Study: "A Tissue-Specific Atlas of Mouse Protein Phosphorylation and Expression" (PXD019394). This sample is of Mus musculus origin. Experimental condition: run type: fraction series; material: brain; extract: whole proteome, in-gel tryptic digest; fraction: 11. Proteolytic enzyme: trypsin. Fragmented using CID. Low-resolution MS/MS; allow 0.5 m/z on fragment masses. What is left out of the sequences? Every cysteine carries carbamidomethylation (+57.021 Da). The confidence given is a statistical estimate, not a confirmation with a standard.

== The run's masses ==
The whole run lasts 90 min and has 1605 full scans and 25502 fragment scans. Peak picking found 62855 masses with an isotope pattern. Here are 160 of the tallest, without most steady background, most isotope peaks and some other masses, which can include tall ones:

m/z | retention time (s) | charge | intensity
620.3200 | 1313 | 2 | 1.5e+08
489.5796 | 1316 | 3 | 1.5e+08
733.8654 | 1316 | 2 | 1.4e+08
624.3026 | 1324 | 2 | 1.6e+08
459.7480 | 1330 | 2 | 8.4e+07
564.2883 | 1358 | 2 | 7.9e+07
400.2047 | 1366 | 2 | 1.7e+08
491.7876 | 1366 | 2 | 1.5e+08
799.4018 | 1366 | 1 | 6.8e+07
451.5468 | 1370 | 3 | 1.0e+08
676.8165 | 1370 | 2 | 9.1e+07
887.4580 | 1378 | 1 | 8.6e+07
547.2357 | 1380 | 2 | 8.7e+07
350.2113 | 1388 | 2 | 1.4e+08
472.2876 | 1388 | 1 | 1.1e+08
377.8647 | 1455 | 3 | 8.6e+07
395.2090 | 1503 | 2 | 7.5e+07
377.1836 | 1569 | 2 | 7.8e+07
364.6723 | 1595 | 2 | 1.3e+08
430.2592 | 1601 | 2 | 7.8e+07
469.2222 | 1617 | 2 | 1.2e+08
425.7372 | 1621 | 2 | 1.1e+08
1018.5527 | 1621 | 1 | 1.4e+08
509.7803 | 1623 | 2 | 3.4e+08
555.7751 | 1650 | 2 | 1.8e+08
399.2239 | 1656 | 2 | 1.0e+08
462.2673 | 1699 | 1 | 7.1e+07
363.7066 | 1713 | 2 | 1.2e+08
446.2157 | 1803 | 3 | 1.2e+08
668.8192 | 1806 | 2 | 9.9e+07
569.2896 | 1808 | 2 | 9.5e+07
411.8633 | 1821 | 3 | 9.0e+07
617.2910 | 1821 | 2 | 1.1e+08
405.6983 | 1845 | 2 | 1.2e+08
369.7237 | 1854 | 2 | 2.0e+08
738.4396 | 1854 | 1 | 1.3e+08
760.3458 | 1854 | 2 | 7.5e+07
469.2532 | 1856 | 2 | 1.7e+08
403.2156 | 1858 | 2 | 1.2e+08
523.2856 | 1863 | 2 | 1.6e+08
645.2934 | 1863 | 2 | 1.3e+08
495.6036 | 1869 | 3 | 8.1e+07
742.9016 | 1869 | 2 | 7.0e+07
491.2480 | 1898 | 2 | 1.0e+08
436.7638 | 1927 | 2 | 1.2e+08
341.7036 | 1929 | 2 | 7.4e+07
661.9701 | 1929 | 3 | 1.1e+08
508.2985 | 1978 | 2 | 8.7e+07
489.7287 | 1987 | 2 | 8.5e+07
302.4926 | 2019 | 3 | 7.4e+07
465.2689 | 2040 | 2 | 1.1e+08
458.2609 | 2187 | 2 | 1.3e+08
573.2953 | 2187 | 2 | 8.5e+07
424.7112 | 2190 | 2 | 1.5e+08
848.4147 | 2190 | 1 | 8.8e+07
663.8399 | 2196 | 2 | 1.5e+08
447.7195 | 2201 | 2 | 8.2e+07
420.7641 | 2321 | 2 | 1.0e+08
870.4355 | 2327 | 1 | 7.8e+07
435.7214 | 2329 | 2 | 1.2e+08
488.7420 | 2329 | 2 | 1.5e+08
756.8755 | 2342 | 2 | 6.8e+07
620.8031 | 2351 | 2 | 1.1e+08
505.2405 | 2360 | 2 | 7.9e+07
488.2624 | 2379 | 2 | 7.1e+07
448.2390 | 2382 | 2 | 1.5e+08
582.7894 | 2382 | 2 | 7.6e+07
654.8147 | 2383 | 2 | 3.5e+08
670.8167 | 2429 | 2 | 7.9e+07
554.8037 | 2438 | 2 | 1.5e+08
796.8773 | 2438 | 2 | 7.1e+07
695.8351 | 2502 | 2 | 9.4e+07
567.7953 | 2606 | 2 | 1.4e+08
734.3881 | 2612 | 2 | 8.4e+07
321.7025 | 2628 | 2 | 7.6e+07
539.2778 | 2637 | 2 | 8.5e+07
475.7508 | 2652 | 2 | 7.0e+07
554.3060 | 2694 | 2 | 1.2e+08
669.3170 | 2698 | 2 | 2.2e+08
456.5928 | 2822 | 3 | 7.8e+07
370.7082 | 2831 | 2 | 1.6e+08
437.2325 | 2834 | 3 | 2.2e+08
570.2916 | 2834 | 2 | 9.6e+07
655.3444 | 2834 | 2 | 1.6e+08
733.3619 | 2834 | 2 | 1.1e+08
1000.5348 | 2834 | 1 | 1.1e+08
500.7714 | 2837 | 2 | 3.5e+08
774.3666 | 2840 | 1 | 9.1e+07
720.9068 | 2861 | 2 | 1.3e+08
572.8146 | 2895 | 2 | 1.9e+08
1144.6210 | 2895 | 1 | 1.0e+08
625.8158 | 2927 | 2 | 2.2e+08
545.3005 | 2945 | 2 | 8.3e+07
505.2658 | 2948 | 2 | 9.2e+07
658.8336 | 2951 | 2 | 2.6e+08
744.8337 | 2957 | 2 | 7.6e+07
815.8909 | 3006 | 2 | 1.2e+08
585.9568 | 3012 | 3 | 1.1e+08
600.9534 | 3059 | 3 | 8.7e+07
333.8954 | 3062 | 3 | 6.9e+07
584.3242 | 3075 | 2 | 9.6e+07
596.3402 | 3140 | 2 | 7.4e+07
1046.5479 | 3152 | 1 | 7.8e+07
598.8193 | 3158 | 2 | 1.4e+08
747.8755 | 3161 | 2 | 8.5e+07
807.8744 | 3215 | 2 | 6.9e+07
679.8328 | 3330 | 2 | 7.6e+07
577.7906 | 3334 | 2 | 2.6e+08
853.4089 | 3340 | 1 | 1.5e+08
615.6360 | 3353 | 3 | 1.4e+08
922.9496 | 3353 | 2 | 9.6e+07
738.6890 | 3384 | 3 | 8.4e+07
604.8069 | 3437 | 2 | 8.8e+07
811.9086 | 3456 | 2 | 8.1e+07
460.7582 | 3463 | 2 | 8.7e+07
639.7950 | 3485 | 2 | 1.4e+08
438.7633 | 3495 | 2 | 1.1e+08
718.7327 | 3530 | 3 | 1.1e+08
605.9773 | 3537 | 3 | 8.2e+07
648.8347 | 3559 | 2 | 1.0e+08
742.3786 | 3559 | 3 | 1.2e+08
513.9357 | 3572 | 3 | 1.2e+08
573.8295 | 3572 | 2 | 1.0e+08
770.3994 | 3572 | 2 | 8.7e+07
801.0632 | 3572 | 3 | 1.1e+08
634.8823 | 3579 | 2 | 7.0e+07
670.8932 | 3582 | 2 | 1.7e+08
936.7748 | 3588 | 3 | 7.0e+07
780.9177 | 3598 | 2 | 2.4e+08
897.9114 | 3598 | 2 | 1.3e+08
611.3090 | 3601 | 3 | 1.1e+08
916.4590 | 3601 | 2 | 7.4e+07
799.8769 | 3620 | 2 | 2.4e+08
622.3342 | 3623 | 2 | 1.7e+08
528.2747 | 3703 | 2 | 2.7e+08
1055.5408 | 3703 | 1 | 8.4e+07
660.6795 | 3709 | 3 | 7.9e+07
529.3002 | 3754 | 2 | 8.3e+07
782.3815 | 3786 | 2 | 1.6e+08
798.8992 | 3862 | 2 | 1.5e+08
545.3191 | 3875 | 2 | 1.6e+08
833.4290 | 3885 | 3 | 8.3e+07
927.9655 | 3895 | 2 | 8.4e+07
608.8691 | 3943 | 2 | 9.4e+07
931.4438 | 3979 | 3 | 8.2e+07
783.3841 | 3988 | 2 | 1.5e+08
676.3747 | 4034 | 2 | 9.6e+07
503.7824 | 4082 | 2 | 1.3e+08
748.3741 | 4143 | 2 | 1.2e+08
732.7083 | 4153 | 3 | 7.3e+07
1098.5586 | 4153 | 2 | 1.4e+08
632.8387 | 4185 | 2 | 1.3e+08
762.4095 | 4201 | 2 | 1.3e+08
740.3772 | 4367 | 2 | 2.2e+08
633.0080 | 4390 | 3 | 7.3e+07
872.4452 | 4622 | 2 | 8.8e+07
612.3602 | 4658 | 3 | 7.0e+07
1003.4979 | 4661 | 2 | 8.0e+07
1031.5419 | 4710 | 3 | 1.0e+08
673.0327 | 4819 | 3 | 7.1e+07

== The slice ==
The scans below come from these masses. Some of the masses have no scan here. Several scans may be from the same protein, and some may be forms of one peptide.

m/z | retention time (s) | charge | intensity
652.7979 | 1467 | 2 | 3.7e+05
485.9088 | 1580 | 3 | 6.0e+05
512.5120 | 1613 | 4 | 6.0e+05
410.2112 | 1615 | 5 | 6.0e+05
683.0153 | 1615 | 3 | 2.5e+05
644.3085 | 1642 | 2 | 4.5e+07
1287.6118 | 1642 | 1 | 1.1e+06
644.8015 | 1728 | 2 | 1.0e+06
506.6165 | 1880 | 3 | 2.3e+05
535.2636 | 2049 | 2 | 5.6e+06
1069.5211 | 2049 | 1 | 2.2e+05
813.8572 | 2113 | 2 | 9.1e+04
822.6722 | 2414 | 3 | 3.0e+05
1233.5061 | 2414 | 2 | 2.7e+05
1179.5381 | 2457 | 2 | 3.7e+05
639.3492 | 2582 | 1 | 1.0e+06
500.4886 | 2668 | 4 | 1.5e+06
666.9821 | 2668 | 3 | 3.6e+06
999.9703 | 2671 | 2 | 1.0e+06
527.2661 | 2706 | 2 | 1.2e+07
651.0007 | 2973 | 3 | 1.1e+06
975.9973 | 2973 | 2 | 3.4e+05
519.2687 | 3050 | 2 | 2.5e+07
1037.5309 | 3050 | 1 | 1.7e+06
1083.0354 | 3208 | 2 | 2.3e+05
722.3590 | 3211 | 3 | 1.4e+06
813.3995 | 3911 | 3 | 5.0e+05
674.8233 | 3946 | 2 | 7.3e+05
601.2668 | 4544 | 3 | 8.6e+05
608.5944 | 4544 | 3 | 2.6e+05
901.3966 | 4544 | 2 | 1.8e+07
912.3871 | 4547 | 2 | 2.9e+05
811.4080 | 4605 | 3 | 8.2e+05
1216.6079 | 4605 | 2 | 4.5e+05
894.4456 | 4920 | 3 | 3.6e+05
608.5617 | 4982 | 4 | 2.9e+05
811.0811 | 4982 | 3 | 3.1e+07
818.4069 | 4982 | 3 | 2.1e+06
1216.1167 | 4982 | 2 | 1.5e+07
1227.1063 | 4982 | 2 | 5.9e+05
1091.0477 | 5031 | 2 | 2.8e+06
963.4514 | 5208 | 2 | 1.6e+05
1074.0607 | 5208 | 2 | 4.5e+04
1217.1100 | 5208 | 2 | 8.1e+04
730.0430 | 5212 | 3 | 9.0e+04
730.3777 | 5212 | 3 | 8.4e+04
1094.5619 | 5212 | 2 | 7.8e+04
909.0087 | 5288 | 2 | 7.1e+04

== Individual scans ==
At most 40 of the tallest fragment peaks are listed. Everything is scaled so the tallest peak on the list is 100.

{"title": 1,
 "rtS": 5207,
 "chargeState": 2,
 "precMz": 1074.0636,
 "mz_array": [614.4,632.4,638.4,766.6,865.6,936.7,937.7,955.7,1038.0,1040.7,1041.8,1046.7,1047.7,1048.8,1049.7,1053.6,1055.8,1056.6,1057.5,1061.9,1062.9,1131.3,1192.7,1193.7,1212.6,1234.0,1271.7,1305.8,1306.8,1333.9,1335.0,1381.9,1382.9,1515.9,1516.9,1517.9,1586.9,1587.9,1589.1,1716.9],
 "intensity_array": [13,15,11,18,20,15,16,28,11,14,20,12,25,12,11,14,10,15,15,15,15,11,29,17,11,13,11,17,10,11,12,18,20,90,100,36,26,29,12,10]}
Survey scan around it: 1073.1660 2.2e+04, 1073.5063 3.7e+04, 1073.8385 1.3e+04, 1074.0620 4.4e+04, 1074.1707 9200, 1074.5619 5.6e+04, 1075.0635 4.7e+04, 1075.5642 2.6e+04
Match: VGGFAEAPLLQQAVQTAFGDK, 90%
Protein: Heat shock 70 kDa protein 12A (Hspa12a, Q8K0U4)
Annotation: {"1516.9": "y14 M+1", "1515.9": "y14", "1192.7": "y11", "1587.9": "y15 M+1", "955.7": "b10", "1586.9": "y15", "865.6": "y8", "766.6": "y7", "1381.9": "b14", "1305.8": "y12", "1193.7": "y11 M+1", "937.7": "b10-H2O", "936.7": "y9", "632.4": "b7", "614.4": "b7-H2O", "1046.7": "y10-H2O", "638.4": "y6", "1306.8": "y12 M+1"}

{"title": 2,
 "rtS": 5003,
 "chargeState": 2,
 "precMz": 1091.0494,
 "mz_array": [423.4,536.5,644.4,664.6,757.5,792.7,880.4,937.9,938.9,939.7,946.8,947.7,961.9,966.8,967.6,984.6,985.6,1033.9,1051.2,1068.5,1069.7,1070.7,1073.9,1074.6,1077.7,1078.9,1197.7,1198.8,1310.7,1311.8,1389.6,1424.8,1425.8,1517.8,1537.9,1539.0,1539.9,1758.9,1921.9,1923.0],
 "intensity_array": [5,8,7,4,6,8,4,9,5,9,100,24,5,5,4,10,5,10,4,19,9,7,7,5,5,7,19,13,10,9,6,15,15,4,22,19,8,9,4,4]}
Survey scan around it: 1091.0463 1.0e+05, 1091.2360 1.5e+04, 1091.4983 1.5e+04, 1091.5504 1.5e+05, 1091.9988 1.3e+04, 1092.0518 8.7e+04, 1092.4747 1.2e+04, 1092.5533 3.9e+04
Match: no peptide assigned

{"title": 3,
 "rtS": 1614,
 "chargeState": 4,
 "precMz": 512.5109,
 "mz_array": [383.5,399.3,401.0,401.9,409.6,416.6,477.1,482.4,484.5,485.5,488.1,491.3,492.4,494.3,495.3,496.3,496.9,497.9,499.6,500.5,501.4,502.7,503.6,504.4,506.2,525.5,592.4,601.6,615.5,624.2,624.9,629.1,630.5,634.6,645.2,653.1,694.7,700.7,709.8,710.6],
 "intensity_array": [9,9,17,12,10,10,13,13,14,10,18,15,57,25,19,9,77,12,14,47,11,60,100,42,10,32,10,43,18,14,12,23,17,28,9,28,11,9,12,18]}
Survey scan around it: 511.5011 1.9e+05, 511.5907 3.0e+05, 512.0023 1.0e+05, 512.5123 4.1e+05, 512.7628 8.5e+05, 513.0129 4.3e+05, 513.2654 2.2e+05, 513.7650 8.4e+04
Match: RPHRPFEEPTGNM[Oxidation]VHVK, 99%
Protein: Transmembrane protein 240 (Tmem240, B2RWJ3)
Annotation: {"601.6": "b15+++", "525.5": "b8++", "653.1": "b11++", "482.4": "y4", "709.8": "b12++"}

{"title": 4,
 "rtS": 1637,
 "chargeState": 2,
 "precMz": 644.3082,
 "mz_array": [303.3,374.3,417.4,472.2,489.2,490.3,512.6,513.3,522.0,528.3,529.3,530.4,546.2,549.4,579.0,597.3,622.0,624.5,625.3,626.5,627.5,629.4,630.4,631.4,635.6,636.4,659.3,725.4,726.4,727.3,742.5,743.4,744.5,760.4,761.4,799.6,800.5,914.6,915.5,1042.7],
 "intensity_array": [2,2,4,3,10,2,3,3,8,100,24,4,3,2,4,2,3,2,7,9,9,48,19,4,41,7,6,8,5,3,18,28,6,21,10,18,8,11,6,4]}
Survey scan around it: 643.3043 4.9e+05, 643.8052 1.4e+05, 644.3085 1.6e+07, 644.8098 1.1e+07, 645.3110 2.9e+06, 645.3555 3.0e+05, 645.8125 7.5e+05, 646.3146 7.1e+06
Match: MNQDGLTPQQR, 99%
Protein: Hippocalcin-like protein 4 (Hpcal4, Q8BGZ1)
Annotation: {"528.3": "y4", "629.4": "y5", "635.6": "prec-H2O++", "743.4": "b7-NH3", "529.3": "y4 M+1", "760.4": "b7", "630.4": "y5 M+1", "799.6": "y7", "742.5": "y6", "914.6": "y8", "761.4": "b7 M+1", "489.2": "b4", "522.0": "y9++", "800.5": "y7 M+1", "725.4": "y6-NH3", "744.5": "b7-NH3 M+1", "915.5": "y8 M+1", "659.3": "b6", "726.4": "y6-NH3 M+1", "579.0": "y10++", "1042.7": "y9", "472.2": "b4-NH3", "546.2": "b5", "374.3": "b3", "303.3": "y2", "490.3": "b4 M+1"}

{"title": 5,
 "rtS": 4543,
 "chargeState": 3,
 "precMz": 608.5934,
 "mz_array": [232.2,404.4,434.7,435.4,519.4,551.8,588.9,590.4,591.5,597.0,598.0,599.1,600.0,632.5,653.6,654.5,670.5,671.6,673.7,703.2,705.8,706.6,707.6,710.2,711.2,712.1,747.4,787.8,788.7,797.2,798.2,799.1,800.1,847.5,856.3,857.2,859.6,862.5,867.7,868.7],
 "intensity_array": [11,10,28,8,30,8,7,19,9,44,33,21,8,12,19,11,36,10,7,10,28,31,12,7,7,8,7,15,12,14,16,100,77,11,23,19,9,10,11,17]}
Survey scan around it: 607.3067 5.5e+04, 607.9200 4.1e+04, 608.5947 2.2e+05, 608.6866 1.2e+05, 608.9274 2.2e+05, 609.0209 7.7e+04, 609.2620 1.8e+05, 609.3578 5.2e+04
Match: LNWAFEMYDLDGDGR with a sodium ion in place of a proton (+21.982 Da) (unlocalised), 90%
Protein: Hippocalcin-like protein 4 (Hpcal4, Q8BGZ1)
Annotation: {"799.1": "y13++", "597.0": "y10++ or b9++", "670.5": "y11++", "519.4": "y5", "705.8": "y12++", "856.3": "y14++", "653.6": "b10++", "797.2": "b13++", "632.5": "y6 or b5", "232.2": "y2", "404.4": "y4"}

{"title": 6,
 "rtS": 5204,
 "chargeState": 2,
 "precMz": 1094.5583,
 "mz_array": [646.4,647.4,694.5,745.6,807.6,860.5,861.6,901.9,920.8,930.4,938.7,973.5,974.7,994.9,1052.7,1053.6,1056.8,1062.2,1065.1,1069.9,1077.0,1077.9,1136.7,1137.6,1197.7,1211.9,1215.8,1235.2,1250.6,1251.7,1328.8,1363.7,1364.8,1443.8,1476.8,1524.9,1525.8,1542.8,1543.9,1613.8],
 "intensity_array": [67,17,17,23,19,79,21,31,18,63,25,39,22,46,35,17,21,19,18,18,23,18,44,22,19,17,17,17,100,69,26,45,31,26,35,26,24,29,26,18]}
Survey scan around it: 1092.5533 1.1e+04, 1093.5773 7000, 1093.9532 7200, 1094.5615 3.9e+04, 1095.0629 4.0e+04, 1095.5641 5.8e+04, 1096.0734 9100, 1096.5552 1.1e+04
Match: SLEGPLDLINYIDVAQQDGK, 99%
Protein: Integrin beta-1-binding protein 1 (Itgb1bp1, O35671)
Annotation: {"1250.6": "y11", "860.5": "y8", "1251.7": "y11 M+1", "646.4": "y6", "930.4": "y17++", "994.9": "y18++", "1363.7": "y12", "1136.7": "y10", "973.5": "y9", "1476.8": "y13", "1052.7": "b10", "901.9": "y16++", "1364.8": "y12 M+1", "1542.8": "b14", "1524.9": "b14-H2O", "1443.8": "b13", "1543.9": "b14 M+1", "1328.8": "b12", "938.7": "b9", "745.6": "y7", "974.7": "y9 M+1", "1137.6": "y10 M+1", "861.6": "y8 M+1", "1197.7": "b11-H2O", "1613.8": "b15", "694.5": "b7-H2O", "1215.8": "b11", "1053.6": "b10 M+1", "647.4": "y6 M+1"}

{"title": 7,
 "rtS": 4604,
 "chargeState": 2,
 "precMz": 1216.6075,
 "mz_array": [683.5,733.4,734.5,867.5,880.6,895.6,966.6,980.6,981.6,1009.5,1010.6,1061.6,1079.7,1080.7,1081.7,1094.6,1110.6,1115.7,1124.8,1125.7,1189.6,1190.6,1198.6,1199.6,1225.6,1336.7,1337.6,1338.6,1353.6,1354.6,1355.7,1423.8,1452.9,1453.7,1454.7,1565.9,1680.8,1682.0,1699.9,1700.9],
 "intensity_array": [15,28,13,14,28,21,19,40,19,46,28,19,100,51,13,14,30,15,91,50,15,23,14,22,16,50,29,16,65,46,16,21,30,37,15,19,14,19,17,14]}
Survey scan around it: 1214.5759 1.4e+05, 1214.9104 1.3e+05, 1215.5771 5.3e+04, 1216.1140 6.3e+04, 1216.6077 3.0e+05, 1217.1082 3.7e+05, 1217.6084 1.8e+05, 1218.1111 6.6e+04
Match: LAPEVLEDLVQN[Deamidated]TEFSEQELK, 95%
Protein: Hippocalcin-like protein 4 (Hpcal4, Q8BGZ1)
Annotation: {"1079.7": "b10", "1124.8": "y19++", "1353.6": "y11", "1080.7": "b10 M+1", "1336.7": "y11-NH3", "1009.5": "y8", "1354.6": "y11 M+1", "980.6": "b9", "1452.9": "y12", "1110.6": "y9", "1337.6": "y11-NH3 M+1", "733.4": "y6", "880.6": "y7", "1010.6": "y8 M+1", "1423.8": "b13", "1565.9": "y13", "981.6": "b9 M+1", "1682.0": "b15-H2O", "1061.6": "b10-H2O", "1699.9": "b15", "1225.6": "y10", "1115.7": "y19-H2O++", "867.5": "b8", "1680.8": "y14", "1700.9": "b15 M+1"}

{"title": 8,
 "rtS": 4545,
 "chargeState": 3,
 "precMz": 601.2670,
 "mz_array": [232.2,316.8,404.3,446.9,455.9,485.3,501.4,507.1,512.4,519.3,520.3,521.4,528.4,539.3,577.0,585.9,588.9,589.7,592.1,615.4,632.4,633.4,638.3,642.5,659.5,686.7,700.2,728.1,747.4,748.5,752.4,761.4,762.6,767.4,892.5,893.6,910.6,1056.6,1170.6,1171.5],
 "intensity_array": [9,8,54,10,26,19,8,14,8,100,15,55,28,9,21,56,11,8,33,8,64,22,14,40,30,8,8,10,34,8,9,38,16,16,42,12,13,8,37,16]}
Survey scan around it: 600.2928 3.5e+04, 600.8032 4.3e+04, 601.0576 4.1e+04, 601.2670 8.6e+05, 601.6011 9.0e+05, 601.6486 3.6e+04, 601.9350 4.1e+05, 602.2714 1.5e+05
Relative to scan 5, the neutral mass is about 21.98 Da lighter. Shared peaks include that scan's y2, y4 and y5. Moved by the same mass, divided by the ion's charge: that scan's b10++ to 642.5, y11++ to 659.5.
Match: LNWAFEMYDLDGDGR, 99%
Protein: Hippocalcin-like protein 4 (Hpcal4, Q8BGZ1)
Annotation: {"519.3": "y5", "632.4": "y6 or b5", "585.9": "y10++ or b9++", "521.4": "y9++", "404.3": "y4", "892.5": "b7", "642.5": "b10++", "761.4": "b6", "1170.6": "y10 or b9", "747.4": "y7", "659.5": "y11++", "528.4": "b8++", "455.9": "y8++", "577.0": "b9-H2O++ or y10-H2O++", "485.3": "b4", "520.3": "y5 M+1", "910.6": "y8", "893.6": "b7 M+1", "446.9": "b7++ or y8-H2O++", "232.2": "y2", "316.8": "y6++ or b5++", "700.2": "b11++", "748.5": "y7 M+1", "512.4": "y9-H2O++", "501.4": "y5-H2O"}

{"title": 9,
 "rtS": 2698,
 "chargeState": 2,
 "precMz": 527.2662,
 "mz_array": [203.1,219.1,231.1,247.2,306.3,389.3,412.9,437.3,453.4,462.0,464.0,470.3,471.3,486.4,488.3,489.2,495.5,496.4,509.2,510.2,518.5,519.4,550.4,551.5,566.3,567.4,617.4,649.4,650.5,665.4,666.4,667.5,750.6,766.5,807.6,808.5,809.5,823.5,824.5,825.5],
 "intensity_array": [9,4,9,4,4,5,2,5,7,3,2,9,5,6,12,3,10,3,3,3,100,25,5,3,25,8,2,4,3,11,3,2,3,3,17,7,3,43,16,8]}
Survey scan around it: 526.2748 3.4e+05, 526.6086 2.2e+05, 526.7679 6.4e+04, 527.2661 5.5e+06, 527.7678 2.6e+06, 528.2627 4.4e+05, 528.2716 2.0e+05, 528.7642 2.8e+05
Match: MVGTVIM[Oxidation]MR, 80%; or MVGTVIMM[Oxidation]R, 20%
Protein: Hippocalcin-like protein 4 (Hpcal4, Q8BGZ1)
Annotation (best match): {"518.5": "prec-H2O++", "823.5": "y7", "566.3": "y4", "824.5": "y7 M+1", "488.3": "b5", "665.4": "y5", "231.1": "b2", "203.1": "a2", "470.3": "b5-H2O", "567.4": "y4 M+1", "453.4": "y3", "389.3": "b4", "306.3": "y2", "666.4": "y5 M+1", "766.5": "y6", "462.0": "y8++", "489.2": "b5 M+1"}

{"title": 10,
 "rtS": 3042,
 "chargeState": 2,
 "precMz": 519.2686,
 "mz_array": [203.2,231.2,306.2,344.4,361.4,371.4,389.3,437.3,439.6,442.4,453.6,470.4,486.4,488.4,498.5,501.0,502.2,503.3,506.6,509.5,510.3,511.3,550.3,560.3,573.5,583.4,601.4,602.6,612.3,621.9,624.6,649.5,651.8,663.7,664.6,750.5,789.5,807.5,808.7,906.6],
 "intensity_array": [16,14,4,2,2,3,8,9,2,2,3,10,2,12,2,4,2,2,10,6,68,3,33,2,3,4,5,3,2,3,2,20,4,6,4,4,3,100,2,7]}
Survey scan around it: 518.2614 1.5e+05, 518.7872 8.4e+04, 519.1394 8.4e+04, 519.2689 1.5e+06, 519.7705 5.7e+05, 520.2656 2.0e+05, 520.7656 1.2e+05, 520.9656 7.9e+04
Match: MVGTVIMMR, 99%
Protein: Hippocalcin-like protein 4 (Hpcal4, Q8BGZ1)
Annotation: {"807.5": "y7", "510.3": "prec-H2O++", "550.3": "y4", "649.5": "y5", "203.2": "a2", "231.2": "b2", "488.4": "b5", "470.4": "b5-H2O", "437.3": "y3", "389.3": "b4", "906.6": "y8", "601.4": "b6", "306.2": "y2", "750.5": "y6", "583.4": "b6-H2O", "789.5": "y7-H2O", "573.5": "a6", "602.6": "b6 M+1"}

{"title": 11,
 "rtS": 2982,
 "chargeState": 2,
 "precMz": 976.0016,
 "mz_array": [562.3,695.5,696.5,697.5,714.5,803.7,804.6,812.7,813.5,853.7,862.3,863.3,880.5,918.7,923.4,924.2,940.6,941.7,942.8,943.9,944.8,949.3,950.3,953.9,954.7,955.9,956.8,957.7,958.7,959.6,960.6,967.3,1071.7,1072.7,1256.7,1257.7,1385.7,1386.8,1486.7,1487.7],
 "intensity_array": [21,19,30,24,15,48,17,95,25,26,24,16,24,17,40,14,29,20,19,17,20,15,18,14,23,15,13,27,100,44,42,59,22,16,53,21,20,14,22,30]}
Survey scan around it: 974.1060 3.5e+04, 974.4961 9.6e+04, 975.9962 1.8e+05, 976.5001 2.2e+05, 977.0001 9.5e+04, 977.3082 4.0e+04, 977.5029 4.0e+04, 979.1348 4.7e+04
Match: DLVHTEGQLQNEEIVAR, 99%
Protein: Intraflagellar transport protein 25 homolog (Ift25, Q9D6H2)
Annotation: {"958.7": "y8", "812.7": "y14++", "967.3": "prec-H2O++", "1256.7": "y11", "959.6": "y8 M+1", "880.5": "b8", "1071.7": "y9", "1486.7": "y13", "1257.7": "y11 M+1", "1385.7": "y12", "918.7": "y16++", "1072.7": "y9 M+1", "1386.8": "y12 M+1"}

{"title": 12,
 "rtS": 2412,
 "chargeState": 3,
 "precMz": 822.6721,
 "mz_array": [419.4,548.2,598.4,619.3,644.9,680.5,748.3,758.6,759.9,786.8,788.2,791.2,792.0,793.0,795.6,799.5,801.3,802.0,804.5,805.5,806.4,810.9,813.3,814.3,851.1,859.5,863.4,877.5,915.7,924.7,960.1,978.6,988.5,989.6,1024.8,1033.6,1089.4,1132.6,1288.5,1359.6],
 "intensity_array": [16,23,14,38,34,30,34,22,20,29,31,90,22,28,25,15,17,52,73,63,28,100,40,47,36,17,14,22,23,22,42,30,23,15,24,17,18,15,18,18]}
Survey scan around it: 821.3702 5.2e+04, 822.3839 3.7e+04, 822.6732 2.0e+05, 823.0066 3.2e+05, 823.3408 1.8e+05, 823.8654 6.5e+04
Match: VAGNETSEAENDAAETEEAEEDR, 99%
Protein: Thyroid hormone-inducible hepatic protein (Thrsp, Q62264)
Annotation: {"804.5": "y14++", "960.1": "b19++", "619.3": "y5", "851.1": "b17-H2O++", "748.3": "y6", "644.9": "b13++", "680.5": "b14++", "978.6": "y8", "795.6": "b16++ or y14-H2O++", "1024.8": "b20++", "988.5": "b10", "548.2": "y4", "924.7": "b18++", "877.5": "y7", "1288.5": "b13", "1359.6": "b14", "989.6": "b10 M+1"}

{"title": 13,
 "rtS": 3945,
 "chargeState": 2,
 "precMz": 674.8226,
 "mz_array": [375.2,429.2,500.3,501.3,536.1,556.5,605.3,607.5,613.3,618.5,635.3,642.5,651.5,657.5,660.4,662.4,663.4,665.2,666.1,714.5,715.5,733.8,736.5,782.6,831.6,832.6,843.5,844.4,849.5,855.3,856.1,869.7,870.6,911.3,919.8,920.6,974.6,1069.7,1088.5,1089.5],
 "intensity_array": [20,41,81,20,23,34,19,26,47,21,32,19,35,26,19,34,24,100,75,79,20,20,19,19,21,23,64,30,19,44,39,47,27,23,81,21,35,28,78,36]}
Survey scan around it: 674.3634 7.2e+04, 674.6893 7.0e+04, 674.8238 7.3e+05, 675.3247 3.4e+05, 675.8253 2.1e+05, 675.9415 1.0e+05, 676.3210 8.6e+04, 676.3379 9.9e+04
Match: FLNMETIALCH, 99%
Protein: Calcineurin B homologous protein 3 (Tesc, Q9JKL5)
Annotation: {"500.3": "y4", "714.5": "y6", "1088.5": "y9", "843.5": "y7", "613.3": "y5", "429.2": "y3", "1089.5": "y9 M+1", "974.6": "y8", "635.3": "b5", "844.4": "y7 M+1", "831.6": "b7-H2O", "715.5": "y6 M+1", "375.2": "b3", "501.3": "y4 M+1", "849.5": "b7"}

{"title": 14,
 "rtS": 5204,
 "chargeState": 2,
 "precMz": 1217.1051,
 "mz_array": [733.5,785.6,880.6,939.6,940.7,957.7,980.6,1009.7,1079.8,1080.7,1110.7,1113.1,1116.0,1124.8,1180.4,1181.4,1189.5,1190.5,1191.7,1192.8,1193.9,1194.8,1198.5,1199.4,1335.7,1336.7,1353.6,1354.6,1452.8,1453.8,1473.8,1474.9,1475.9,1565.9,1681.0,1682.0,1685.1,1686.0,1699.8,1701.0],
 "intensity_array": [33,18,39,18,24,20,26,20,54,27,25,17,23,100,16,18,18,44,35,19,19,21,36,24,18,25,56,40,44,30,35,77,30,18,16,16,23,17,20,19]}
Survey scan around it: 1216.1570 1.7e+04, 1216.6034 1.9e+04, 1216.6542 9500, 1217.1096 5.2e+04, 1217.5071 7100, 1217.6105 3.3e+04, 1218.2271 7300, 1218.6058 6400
Match: LAPEVLEDLVQN[Deamidated]TEFSEQELK via the M+1 peak, 65%; or LAPEVLEDLVQ[Deamidated]NTEFSEQELK via the M+1 peak, 25%
Protein: Hippocalcin-like protein 4 (Hpcal4, Q8BGZ1)
Annotation (best match): {"1124.8": "y19++", "1353.6": "y11", "1079.8": "b10", "1452.8": "y12", "1354.6": "y11 M+1", "880.6": "y7", "733.5": "y6", "1453.8": "y12 M+1", "1080.7": "b10 M+1", "980.6": "b9", "1336.7": "y11-NH3", "1110.7": "y9", "1699.8": "b15", "1009.7": "y8", "1701.0": "b15 M+1", "1335.7": "y11-H2O", "1565.9": "y13", "1682.0": "y14 M+1", "1681.0": "y14"}

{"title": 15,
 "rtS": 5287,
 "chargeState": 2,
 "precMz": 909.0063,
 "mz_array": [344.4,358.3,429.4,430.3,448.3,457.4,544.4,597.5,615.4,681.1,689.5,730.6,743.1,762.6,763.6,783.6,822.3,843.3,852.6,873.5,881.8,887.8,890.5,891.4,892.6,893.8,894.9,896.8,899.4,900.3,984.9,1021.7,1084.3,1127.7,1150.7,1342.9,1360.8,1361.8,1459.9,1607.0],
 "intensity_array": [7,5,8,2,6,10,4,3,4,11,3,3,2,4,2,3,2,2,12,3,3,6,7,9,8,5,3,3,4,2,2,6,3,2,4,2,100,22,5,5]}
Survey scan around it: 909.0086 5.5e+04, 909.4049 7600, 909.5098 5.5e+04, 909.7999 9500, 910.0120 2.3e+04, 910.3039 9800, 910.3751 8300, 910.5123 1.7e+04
Match: LPFVPLEEEFILGVSK, 99%
Protein: Integrin beta-1-binding protein 1 (Itgb1bp1, O35671)
Annotation: {"1360.8": "y12", "1361.8": "y12 M+1", "852.6": "y15++", "681.1": "y12++", "457.4": "b4", "429.4": "a4", "1021.7": "y9", "1607.0": "y14", "358.3": "b3", "1459.9": "y13", "1150.7": "y10", "730.6": "y13++", "763.6": "y7", "1342.9": "y12-H2O"}

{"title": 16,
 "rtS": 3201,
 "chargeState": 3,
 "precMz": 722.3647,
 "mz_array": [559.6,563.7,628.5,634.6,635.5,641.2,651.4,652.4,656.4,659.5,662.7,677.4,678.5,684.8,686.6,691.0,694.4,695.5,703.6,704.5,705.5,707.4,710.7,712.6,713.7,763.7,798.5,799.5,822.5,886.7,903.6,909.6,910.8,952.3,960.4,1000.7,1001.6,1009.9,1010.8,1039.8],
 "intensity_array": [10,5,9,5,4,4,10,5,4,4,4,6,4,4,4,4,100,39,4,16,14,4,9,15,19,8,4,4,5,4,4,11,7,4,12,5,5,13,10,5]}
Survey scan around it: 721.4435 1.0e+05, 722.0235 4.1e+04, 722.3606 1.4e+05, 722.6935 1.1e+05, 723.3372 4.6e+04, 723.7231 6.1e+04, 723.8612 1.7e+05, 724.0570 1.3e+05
Match: LHDSVVM[Oxidation]VTQESDNSFLVK via the M+1 peak, 85%
Protein: Adipose-secreted signaling protein (Adissp, Q9D1K7)
Annotation: {"1009.9": "b18++", "960.4": "b17++", "909.6": "y8", "651.4": "b6", "628.5": "b11++", "910.8": "y8 M+1", "652.4": "b6 M+1", "822.5": "y7", "798.5": "b7", "903.6": "b16++", "707.4": "y6"}

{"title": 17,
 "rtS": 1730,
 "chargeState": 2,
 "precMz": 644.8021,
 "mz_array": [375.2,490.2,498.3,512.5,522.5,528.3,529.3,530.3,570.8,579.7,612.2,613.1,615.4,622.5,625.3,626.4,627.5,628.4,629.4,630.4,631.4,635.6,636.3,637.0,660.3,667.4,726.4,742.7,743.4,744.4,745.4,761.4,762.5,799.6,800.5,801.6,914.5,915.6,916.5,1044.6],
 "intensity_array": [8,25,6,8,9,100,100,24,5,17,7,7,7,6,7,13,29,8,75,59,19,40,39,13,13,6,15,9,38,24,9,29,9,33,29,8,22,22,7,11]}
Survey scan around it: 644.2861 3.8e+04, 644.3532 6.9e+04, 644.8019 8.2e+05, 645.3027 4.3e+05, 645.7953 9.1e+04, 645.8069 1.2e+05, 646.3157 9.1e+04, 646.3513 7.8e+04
Against scan 4, the neutral mass is about 0.99 Da heavier. Recurring here: that scan's y4, y5, y7 and y8.
Match: MN[Deamidated]QDGLTPQQR, 80%; or MNQ[Deamidated]DGLTPQQR, 15%
Protein: Hippocalcin-like protein 4 (Hpcal4, Q8BGZ1)
Annotation (best match): {"529.3": "b5-H2O", "528.3": "y4", "629.4": "y5", "635.6": "prec-H2O++", "743.4": "b7-H2O", "799.6": "y7", "761.4": "b7", "490.2": "b4", "530.3": "b5-H2O M+1", "914.5": "y8", "579.7": "y10++", "660.3": "b6", "762.5": "b7 M+1", "375.2": "b3"}

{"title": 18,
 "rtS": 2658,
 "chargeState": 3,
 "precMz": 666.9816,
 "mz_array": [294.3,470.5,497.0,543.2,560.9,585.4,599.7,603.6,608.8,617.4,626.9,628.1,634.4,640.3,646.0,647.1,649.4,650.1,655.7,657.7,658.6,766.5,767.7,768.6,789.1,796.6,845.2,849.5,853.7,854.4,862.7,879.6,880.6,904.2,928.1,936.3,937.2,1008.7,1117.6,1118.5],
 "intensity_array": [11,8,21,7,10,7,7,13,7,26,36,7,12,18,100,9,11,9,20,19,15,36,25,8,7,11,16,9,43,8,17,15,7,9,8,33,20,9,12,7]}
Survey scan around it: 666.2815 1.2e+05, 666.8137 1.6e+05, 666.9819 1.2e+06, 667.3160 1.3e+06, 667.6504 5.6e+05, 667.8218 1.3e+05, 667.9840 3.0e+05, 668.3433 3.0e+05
Match: KM[Oxidation]DQDKDDQITLEEFK, 99%
Protein: Hippocalcin-like protein 4 (Hpcal4, Q8BGZ1)
Annotation: {"853.7": "b14++", "766.5": "y6", "936.3": "y15++", "617.4": "b10++ or b5-NH3", "497.0": "b8++", "862.7": "y14++ or y7-NH3", "879.6": "y7", "634.4": "b5", "294.3": "y2", "560.9": "b9++", "849.5": "a7", "789.1": "b13++", "880.6": "y7 M+1"}

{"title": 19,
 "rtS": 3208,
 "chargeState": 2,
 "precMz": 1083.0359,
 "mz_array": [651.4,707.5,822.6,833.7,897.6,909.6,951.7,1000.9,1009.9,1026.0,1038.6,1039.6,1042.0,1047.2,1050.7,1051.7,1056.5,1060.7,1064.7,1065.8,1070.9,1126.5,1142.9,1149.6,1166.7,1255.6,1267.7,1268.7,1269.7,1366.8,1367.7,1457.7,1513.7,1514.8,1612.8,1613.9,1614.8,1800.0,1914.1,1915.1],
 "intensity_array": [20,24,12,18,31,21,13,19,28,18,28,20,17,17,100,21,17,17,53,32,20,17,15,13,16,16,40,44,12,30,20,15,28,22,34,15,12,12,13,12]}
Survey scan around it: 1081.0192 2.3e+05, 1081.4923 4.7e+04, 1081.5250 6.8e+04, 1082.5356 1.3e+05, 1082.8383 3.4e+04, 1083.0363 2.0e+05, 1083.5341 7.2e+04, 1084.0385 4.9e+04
Match: LHDSVVM[Oxidation]VTQESDNSFLVK via the M+1 peak, 99%
Protein: Adipose-secreted signaling protein (Adissp, Q9D1K7)
Annotation: {"1267.7": "y11", "1612.8": "y14", "897.6": "b8", "1366.8": "y12", "1513.7": "y13", "1038.6": "y9", "707.5": "y6", "1514.8": "y13 M+1", "909.6": "y8", "1039.6": "y9 M+1", "1367.7": "y12 M+1", "651.4": "b6", "1026.0": "y18++", "1126.5": "b10", "1255.6": "b11", "1166.7": "y10", "1613.9": "y14 M+1", "1457.7": "b13", "1149.6": "y10-NH3", "1914.1": "y17", "1915.1": "y17 M+1", "822.6": "y7"}

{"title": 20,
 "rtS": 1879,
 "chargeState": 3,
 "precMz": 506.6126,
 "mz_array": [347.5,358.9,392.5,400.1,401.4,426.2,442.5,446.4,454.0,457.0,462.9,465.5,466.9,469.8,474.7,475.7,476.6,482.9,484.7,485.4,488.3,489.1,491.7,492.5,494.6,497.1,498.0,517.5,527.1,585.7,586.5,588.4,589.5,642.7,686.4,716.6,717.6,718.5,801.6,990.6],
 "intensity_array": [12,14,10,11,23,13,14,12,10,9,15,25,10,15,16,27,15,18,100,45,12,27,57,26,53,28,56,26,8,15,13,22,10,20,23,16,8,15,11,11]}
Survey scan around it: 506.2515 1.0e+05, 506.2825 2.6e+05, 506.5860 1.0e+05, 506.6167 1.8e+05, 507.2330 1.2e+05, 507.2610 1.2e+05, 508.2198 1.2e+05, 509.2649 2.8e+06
Match: KQGGITSEQ[Deamidated]AAVISK, 60%; or KQ[Deamidated]GGITSEQAAVISK, 25%; or KQGGITSEQAAVISK via the M+1 peak, 10%
Protein: COMM domain-containing protein 1 (Commd1, Q8K4M5)
Annotation (best match): {"484.7": "b5", "517.5": "y5", "401.4": "b8++", "588.4": "y6", "585.7": "b6", "446.4": "y4", "347.5": "y3", "801.6": "b8", "589.5": "y6 M+1", "392.5": "b8-H2O++", "457.0": "b9-H2O++"}

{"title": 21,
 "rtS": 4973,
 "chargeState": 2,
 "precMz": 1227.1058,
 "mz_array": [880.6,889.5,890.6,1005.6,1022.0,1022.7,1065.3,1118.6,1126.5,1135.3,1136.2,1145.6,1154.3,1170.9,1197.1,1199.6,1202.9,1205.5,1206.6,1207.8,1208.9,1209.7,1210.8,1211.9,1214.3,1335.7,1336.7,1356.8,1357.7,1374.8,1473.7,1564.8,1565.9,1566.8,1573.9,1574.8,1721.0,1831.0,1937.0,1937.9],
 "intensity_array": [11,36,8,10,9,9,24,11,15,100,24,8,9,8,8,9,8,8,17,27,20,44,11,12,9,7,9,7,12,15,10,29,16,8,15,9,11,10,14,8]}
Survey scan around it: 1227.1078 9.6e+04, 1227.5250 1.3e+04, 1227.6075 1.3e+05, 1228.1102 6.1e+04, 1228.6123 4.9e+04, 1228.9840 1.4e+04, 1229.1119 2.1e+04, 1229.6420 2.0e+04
Against scan 7, this peptide measures about 21.00 Da heavier. Recurring here: that scan's y7. Shifted by that mass, divided by the ion's charge: that scan's b15 to 1721.0, y11 to 1374.8, y12 to 1473.7, y19++ to 1135.3.
Match: LAPEVLEDLVQNTEFSEQELK + a sodium ion in place of a proton (+21.982 Da) (site open), 90%
Protein: Hippocalcin-like protein 4 (Hpcal4, Q8BGZ1)
Annotation: {"1135.3": "y19++", "1207.8": "b11", "1208.9": "b11 M+1", "1573.9": "b14", "1374.8": "y11", "1937.0": "b17", "1357.7": "y11-NH3", "1721.0": "b15", "880.6": "y7", "1473.7": "y12", "1831.0": "y15", "1574.8": "b14 M+1", "1022.0": "y17++", "1937.9": "b17 M+1", "1170.9": "y20++", "1356.8": "y11-H2O"}

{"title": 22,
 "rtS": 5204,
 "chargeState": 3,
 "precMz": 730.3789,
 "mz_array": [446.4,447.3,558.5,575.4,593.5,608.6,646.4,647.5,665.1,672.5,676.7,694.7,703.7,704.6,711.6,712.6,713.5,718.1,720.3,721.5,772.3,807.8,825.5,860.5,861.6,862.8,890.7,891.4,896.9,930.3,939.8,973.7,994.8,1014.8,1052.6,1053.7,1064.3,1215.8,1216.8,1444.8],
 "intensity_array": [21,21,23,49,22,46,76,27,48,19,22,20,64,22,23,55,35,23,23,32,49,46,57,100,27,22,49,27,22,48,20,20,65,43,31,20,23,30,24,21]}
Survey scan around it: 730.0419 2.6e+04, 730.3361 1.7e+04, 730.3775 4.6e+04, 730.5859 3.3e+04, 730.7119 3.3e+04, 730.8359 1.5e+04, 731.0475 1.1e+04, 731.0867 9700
Match: SLEGPLDLINYIDVAQQDGK via the M+1 peak, 80%; or SLEGPLDLIN[Deamidated]YIDVAQQDGK, 20%
Protein: Integrin beta-1-binding protein 1 (Itgb1bp1, O35671)
Annotation (best match): {"860.5": "y8", "646.4": "y6", "994.8": "y18++", "825.5": "b8", "712.6": "b7", "772.3": "b14++", "575.4": "y5", "665.1": "b12++", "930.3": "y17++", "608.6": "b11++", "807.8": "b15++", "1052.6": "b10", "1215.8": "b11", "647.5": "y6 M+1", "861.6": "y8 M+1", "1216.8": "b11 M+1", "447.3": "y4", "1053.7": "b10 M+1", "973.7": "y9"}

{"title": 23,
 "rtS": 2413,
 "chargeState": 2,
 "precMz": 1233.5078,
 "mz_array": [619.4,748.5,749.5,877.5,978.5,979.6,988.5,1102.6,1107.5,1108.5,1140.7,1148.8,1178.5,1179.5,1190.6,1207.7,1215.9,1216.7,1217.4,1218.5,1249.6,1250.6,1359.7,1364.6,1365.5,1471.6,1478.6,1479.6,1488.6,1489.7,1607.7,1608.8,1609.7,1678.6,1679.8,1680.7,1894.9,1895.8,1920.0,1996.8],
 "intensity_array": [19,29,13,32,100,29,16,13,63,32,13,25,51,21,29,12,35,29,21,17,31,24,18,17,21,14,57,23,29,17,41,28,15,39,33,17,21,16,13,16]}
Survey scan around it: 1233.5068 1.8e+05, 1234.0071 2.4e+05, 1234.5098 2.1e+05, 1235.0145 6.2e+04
Same neutral mass as scan 12, in a different charge state and at about the same time. Shared peaks include scan 12's b10, b14, y5, y6, y7 and y8.
Match: VAGNETSEAENDAAETEEAEEDR, 99%
Protein: Thyroid hormone-inducible hepatic protein (Thrsp, Q62264)
Annotation: {"978.5": "y8", "1107.5": "y9", "1478.6": "y13", "1178.5": "y10", "1607.7": "y14", "1678.6": "y15", "1679.8": "y15 M+1", "1108.5": "y9 M+1", "877.5": "y7", "1249.6": "y11", "1488.6": "b15", "979.6": "y8 M+1", "748.5": "y6", "1608.8": "y14 M+1", "1148.8": "y21++", "1250.6": "y11 M+1", "1479.6": "y13 M+1", "1179.5": "y10 M+1", "1894.9": "y17", "1217.4": "b12", "619.4": "y5", "1359.7": "b14", "1218.5": "b12 M+1", "1489.7": "b15 M+1", "1364.6": "y12", "988.5": "b10", "1895.8": "y17 M+1", "1471.6": "b15-NH3", "1102.6": "b11", "749.5": "y6 M+1"}

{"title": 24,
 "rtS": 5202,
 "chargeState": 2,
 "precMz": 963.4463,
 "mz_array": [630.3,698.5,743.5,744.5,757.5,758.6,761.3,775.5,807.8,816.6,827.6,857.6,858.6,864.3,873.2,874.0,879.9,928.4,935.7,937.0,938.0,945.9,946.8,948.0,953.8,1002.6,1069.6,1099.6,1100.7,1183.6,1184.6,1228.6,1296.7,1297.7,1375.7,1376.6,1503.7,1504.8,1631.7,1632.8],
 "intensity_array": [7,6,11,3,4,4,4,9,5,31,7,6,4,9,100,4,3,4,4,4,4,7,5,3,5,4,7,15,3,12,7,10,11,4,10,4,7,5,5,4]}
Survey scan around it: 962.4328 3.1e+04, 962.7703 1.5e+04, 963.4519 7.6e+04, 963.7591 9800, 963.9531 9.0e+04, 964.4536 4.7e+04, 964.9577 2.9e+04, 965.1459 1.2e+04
Match: DCPSGILNLEEFQQLY, 99%
Protein: Hippocalcin-like protein 4 (Hpcal4, Q8BGZ1)
Annotation: {"1099.6": "b10", "1183.6": "y9", "1296.7": "y10", "743.5": "b7", "1228.6": "b11", "1375.7": "b12", "630.3": "b6", "1184.6": "y9 M+1", "1503.7": "b13", "827.6": "y6", "1069.6": "y8", "698.5": "y5", "857.6": "b8", "1631.7": "b14", "1504.8": "b13 M+1", "1376.6": "b12 M+1", "1297.7": "y10 M+1", "1100.7": "b10 M+1", "744.5": "b7 M+1"}

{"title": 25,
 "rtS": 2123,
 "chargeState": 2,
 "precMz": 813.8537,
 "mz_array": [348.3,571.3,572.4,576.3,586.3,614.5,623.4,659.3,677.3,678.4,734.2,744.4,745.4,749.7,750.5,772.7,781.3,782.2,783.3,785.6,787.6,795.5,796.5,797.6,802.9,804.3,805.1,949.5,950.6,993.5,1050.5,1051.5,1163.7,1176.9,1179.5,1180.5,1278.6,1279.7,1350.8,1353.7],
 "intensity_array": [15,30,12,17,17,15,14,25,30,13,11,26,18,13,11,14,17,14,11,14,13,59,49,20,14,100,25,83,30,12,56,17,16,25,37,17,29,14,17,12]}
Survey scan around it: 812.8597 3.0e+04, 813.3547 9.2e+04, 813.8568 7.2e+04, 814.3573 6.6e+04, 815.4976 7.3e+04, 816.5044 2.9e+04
Match: M[Oxidation]AEVETPTGAETDMK via the M+1 peak, 90%
Protein: Transmembrane protein 222 (Tmem222, Q8BVA2)
Annotation: {"804.3": "prec-H2O++", "949.5": "y9", "1050.5": "y10", "1179.5": "y11", "677.3": "b6", "950.6": "y9 M+1", "1278.6": "y12", "659.3": "b6-H2O", "1180.5": "y11 M+1", "1051.5": "y10 M+1", "576.3": "b5", "348.3": "b3", "623.4": "y5", "1279.7": "y12 M+1", "678.4": "b6 M+1"}

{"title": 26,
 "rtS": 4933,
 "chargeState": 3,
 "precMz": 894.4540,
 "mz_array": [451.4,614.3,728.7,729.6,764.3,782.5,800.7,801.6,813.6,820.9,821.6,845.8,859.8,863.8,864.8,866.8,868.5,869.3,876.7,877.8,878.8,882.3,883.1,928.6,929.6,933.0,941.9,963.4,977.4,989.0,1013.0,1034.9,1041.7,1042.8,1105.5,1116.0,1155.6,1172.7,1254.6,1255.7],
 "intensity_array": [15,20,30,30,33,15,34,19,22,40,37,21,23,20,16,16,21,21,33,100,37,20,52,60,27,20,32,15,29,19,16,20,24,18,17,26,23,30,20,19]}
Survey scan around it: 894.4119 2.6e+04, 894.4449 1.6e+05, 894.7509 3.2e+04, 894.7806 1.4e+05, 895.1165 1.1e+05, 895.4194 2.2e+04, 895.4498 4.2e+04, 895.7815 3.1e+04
Match: LLN[Deamidated]N[Deamidated]GDKWEAKIAANIQADYLYR, 55%; or LLNN[Deamidated]GDKWEAKIAAN[Deamidated]IQADYLYR, 5%
Protein: a variant or close relative of NADH dehydrogenase [ubiquinone] iron-sulfur protein 8, mitochondrial (Ndufs8, Q8K3J1), if the peptide is right
Annotation (best match): {"877.8": "b16++", "928.6": "y7", "820.9": "b15++", "800.7": "y6", "764.3": "b14++", "941.9": "b17++", "728.7": "b13++", "1172.7": "b21++", "977.4": "b18++", "929.6": "y7 M+1", "1116.0": "b20++", "1041.7": "y8", "1155.6": "y9", "614.3": "y4", "1254.6": "b22++", "1034.9": "b19++", "801.6": "y6 M+1", "1042.8": "y8 M+1", "451.4": "y3", "782.5": "y6-H2O or b21+++", "963.4": "y16++"}

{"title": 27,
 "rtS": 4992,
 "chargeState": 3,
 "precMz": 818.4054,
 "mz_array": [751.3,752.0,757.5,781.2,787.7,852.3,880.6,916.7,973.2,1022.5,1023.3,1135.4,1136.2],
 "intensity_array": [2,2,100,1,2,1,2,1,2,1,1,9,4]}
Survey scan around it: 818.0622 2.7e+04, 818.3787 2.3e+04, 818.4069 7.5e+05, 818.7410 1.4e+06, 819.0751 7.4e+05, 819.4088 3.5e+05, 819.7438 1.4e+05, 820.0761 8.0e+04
Match: LAPEVLEDLVQNTEFSEQELK with a sodium ion in place of a proton (+21.982 Da) (unlocalised), 40%
Protein: Hippocalcin-like protein 4 (Hpcal4, Q8BGZ1), if the peptide is right
Annotation: {"1135.4": "y19++"}

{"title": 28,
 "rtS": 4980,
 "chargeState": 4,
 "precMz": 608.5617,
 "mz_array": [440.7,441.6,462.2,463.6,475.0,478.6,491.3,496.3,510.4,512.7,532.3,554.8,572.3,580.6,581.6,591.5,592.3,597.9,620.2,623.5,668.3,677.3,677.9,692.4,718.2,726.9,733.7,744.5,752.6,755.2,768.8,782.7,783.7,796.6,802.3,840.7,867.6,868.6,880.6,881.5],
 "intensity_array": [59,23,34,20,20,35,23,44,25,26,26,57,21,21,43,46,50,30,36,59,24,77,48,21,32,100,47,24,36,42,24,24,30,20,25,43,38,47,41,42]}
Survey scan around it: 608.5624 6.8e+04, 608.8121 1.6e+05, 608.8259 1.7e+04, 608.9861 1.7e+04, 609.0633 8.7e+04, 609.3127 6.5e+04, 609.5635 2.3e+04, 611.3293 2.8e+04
Match: LAPEVLEDLVQNTEFSEQELK, 90%
Protein: Hippocalcin-like protein 4 (Hpcal4, Q8BGZ1)
Annotation: {"677.3": "y11++", "623.5": "b6", "840.7": "y14++", "880.6": "y7", "867.6": "b8", "752.6": "b7", "510.4": "b5"}

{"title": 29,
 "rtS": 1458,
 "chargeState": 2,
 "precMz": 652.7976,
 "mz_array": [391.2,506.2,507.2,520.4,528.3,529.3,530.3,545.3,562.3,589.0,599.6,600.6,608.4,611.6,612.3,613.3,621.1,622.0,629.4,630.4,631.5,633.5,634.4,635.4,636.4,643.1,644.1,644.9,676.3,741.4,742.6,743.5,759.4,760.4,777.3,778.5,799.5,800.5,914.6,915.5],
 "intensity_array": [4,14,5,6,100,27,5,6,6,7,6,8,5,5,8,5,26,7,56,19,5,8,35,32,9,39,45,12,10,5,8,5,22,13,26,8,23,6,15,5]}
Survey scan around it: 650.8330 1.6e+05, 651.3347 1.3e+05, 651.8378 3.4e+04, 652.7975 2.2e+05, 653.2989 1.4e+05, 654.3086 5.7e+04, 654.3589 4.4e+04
Compared with scan 4, the neutral mass is about 16.98 Da heavier. The peaks in common include that scan's y4, y5, y6, y7 and y8. Moved by the same mass: that scan's b3 to 391.2, b4 to 506.2, b6 to 676.3, b7 to 777.3.
Match: M[Oxidation]N[Deamidated]QDGLTPQQR, 90%; or M[Oxidation]NQ[Deamidated]DGLTPQQR, 10%
Protein: Hippocalcin-like protein 4 (Hpcal4, Q8BGZ1)
Annotation (best match): {"528.3": "y4", "629.4": "y5", "644.1": "prec-H2O++", "529.3": "y4 M+1", "777.3": "b7", "799.5": "y7", "759.4": "b7-H2O", "630.4": "y5 M+1", "914.6": "y8", "506.2": "b4", "760.4": "b7-H2O M+1", "676.3": "b6", "742.6": "y6", "612.3": "y5-NH3", "778.5": "b7 M+1", "545.3": "b5-H2O", "800.5": "y7 M+1", "915.5": "y8 M+1", "743.5": "y6 M+1", "507.2": "b4 M+1", "391.2": "b3"}

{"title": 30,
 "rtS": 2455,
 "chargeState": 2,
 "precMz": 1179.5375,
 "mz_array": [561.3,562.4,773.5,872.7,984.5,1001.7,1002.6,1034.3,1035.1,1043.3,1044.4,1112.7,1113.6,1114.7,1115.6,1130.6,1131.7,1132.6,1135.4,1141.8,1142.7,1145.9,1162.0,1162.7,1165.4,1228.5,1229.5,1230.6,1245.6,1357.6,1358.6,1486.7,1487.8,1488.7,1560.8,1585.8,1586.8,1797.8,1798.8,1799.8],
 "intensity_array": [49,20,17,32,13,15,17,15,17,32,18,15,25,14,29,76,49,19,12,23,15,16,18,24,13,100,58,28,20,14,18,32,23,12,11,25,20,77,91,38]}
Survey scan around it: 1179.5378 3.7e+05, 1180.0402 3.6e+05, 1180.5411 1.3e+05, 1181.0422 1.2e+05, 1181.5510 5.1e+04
Match: SGERPVTAGEEDEEVPDSIDAR, 90%
Protein: Cytosolic iron-sulfur assembly component 2B (Ciao2b, Q9D187)
Annotation: {"1228.5": "b12", "1798.8": "b17 M+1", "1797.8": "b17", "1130.6": "y10", "1229.5": "b12 M+1", "561.3": "y5", "1131.7": "y10 M+1", "872.7": "y8", "1043.3": "y19++", "1486.7": "b14", "1113.6": "b11", "1585.8": "b15", "1487.8": "b14 M+1", "1245.6": "y11", "562.4": "y5 M+1", "1586.8": "b15 M+1", "773.5": "y7", "1001.7": "y9", "1357.6": "b13", "1114.7": "b11 M+1", "984.5": "b10", "1560.8": "y14"}

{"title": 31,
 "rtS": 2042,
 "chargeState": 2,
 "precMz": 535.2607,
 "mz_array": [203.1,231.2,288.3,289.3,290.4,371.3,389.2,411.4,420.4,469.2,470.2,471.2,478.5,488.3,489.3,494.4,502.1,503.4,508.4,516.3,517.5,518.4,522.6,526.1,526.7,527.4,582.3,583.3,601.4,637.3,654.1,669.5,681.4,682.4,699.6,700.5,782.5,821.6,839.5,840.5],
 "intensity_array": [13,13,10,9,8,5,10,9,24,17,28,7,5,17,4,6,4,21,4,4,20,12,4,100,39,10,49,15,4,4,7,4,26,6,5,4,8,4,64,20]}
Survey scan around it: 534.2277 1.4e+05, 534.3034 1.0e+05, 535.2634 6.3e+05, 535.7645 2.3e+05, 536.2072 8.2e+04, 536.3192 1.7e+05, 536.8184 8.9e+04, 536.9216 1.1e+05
Against scan 10, this peptide measures about 31.98 Da heavier. Recurring here: that scan's b2, b4, b5 and b6. Shifted by that mass: scan 10's y3 to 469.2, y4 to 582.3, y5 to 681.4, y6 to 782.5, y7 to 839.5.
Match: MVGTVIM[Oxidation]M[Oxidation]R, 90%
Protein: Hippocalcin-like protein 4 (Hpcal4, Q8BGZ1)
Annotation: {"526.1": "prec-H2O++", "839.5": "y7", "582.3": "y4", "681.4": "y5", "420.4": "y7++", "840.5": "y7 M+1", "469.2": "y3", "488.3": "b5", "231.2": "b2", "203.1": "a2", "389.2": "b4", "288.3": "b3", "411.4": "y7-H2O++", "782.5": "y6", "682.4": "y5 M+1", "371.3": "b4-H2O", "601.4": "b6", "489.3": "b5 M+1"}

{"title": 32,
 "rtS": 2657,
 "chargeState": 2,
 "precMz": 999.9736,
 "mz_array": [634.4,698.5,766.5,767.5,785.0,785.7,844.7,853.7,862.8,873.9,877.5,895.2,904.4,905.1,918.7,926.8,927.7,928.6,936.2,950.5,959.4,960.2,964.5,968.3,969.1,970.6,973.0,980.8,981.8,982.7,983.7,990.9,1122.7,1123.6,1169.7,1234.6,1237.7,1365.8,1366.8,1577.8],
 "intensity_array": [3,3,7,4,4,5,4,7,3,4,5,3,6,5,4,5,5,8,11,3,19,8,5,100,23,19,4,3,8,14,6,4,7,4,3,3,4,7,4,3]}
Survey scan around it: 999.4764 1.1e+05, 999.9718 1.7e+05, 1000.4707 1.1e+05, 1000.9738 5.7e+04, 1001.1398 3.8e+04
The same neutral mass as scan 18, at another charge and at about the same time. The peaks in common include that scan's b5, y6 and y15++.
Match: KM[Oxidation]DQDKDDQITLEEFK, 99%
Protein: Hippocalcin-like protein 4 (Hpcal4, Q8BGZ1)
Annotation: {"936.2": "y15++", "766.5": "y6", "1122.7": "y9", "1365.8": "y11", "877.5": "b7", "964.5": "a8", "1366.8": "y11 M+1", "1237.7": "y10", "767.5": "y6 M+1", "1123.6": "y9 M+1", "634.4": "b5"}

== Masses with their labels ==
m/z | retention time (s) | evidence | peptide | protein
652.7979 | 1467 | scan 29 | M[Oxidation]N[Deamidated]QDGLTPQQR (site uncertain) | Hpcal4
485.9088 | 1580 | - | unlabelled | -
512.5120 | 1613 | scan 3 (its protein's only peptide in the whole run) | RPHRPFEEPTGNM[Oxidation]VHVK | Tmem240 (rests on one peptide)
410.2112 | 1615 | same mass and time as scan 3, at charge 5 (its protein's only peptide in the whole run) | RPHRPFEEPTGNM[Oxidation]VHVK | Tmem240 (rests on one peptide)
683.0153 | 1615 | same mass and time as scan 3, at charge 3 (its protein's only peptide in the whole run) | RPHRPFEEPTGNM[Oxidation]VHVK | Tmem240 (rests on one peptide)
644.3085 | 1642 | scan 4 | MNQDGLTPQQR | Hpcal4
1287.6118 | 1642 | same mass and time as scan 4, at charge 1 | MNQDGLTPQQR | Hpcal4
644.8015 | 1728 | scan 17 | MN[Deamidated]QDGLTPQQR (site uncertain) | Hpcal4
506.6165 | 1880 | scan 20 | KQGGITSEQ[Deamidated]AAVISK (modification uncertain) | Commd1
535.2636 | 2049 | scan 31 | MVGTVIM[Oxidation]M[Oxidation]R | Hpcal4
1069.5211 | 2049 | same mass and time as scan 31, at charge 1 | MVGTVIM[Oxidation]M[Oxidation]R | Hpcal4
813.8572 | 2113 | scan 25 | M[Oxidation]AEVETPTGAETDMK via the M+1 peak | Tmem222
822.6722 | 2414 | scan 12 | VAGNETSEAENDAAETEEAEEDR | Thrsp
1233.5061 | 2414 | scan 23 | VAGNETSEAENDAAETEEAEEDR | Thrsp
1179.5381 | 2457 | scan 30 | SGERPVTAGEEDEEVPDSIDAR | Ciao2b
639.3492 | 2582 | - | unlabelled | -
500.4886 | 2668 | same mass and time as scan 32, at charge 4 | KM[Oxidation]DQDKDDQITLEEFK | Hpcal4
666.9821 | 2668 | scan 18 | KM[Oxidation]DQDKDDQITLEEFK | Hpcal4
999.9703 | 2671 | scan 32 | KM[Oxidation]DQDKDDQITLEEFK | Hpcal4
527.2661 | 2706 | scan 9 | MVGTVIM[Oxidation]MR (site uncertain) | Hpcal4
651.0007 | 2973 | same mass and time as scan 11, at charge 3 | DLVHTEGQLQNEEIVAR | Ift25
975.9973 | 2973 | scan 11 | DLVHTEGQLQNEEIVAR | Ift25
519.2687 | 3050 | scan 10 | MVGTVIMMR | Hpcal4
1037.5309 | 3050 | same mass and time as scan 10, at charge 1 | MVGTVIMMR | Hpcal4
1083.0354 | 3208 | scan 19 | LHDSVVM[Oxidation]VTQESDNSFLVK via the M+1 peak | Adissp
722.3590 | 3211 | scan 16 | LHDSVVM[Oxidation]VTQESDNSFLVK via the M+1 peak | Adissp
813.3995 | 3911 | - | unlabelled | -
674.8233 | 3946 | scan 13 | FLNMETIALCH | Tesc
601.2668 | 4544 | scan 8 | LNWAFEMYDLDGDGR | Hpcal4
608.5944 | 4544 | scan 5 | LNWAFEMYDLDGDGR with a sodium ion in place of a proton (+21.982 Da) (unlocalised) | Hpcal4
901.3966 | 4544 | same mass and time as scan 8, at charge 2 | LNWAFEMYDLDGDGR | Hpcal4
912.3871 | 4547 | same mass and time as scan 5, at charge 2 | LNWAFEMYDLDGDGR and a sodium ion in place of a proton (+21.982 Da), position not fixed by the fragments | Hpcal4
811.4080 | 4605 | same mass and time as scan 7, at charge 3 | LAPEVLEDLVQN[Deamidated]TEFSEQELK | Hpcal4
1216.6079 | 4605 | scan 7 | LAPEVLEDLVQN[Deamidated]TEFSEQELK | Hpcal4
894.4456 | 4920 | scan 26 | LLN[Deamidated]N[Deamidated]GDKWEAKIAANIQADYLYR (uncertain) | a variant or close relative of Ndufs8, if the peptide is right
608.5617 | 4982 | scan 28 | LAPEVLEDLVQNTEFSEQELK | Hpcal4
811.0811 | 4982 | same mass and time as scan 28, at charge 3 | LAPEVLEDLVQNTEFSEQELK | Hpcal4
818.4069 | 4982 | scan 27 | LAPEVLEDLVQNTEFSEQELK, carrying a sodium ion in place of a proton (+21.982 Da) at an undetermined site (only a guess) | Hpcal4, if the peptide is right
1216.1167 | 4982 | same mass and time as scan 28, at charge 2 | LAPEVLEDLVQNTEFSEQELK | Hpcal4
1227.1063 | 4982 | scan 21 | LAPEVLEDLVQNTEFSEQELK with a sodium ion in place of a proton (+21.982 Da); the site is not settled | Hpcal4
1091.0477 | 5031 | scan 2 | unlabelled | -
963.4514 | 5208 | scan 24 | DCPSGILNLEEFQQLY | Hpcal4
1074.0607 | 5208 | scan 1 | VGGFAEAPLLQQAVQTAFGDK | Hspa12a
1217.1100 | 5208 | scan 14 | LAPEVLEDLVQN[Deamidated]TEFSEQELK via the M+1 peak (uncertain) | Hpcal4
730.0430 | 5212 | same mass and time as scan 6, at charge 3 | SLEGPLDLINYIDVAQQDGK | Itgb1bp1
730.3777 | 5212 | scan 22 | SLEGPLDLINYIDVAQQDGK via the M+1 peak (uncertain) | Itgb1bp1
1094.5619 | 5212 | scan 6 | SLEGPLDLINYIDVAQQDGK | Itgb1bp1
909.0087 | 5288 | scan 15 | LPFVPLEEEFILGVSK | Itgb1bp1

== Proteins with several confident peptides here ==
- Scans 4, 5, 7, 8, 9, 10, 14, 17, 18, 21, 24, 28, 29, 31 and 32: 6 peptides of Hippocalcin-like protein 4 (Hpcal4, Q8BGZ1). These scans cover residues 8-28, 37-52, 101-115, 131-150 and 157-172 of its 191 residues. Scan 27 may belong here too.
- Scans 6, 15 and 22: 2 peptides of Integrin beta-1-binding protein 1 (Itgb1bp1, O35671). These scans cover residues 81-116 of its 200 residues.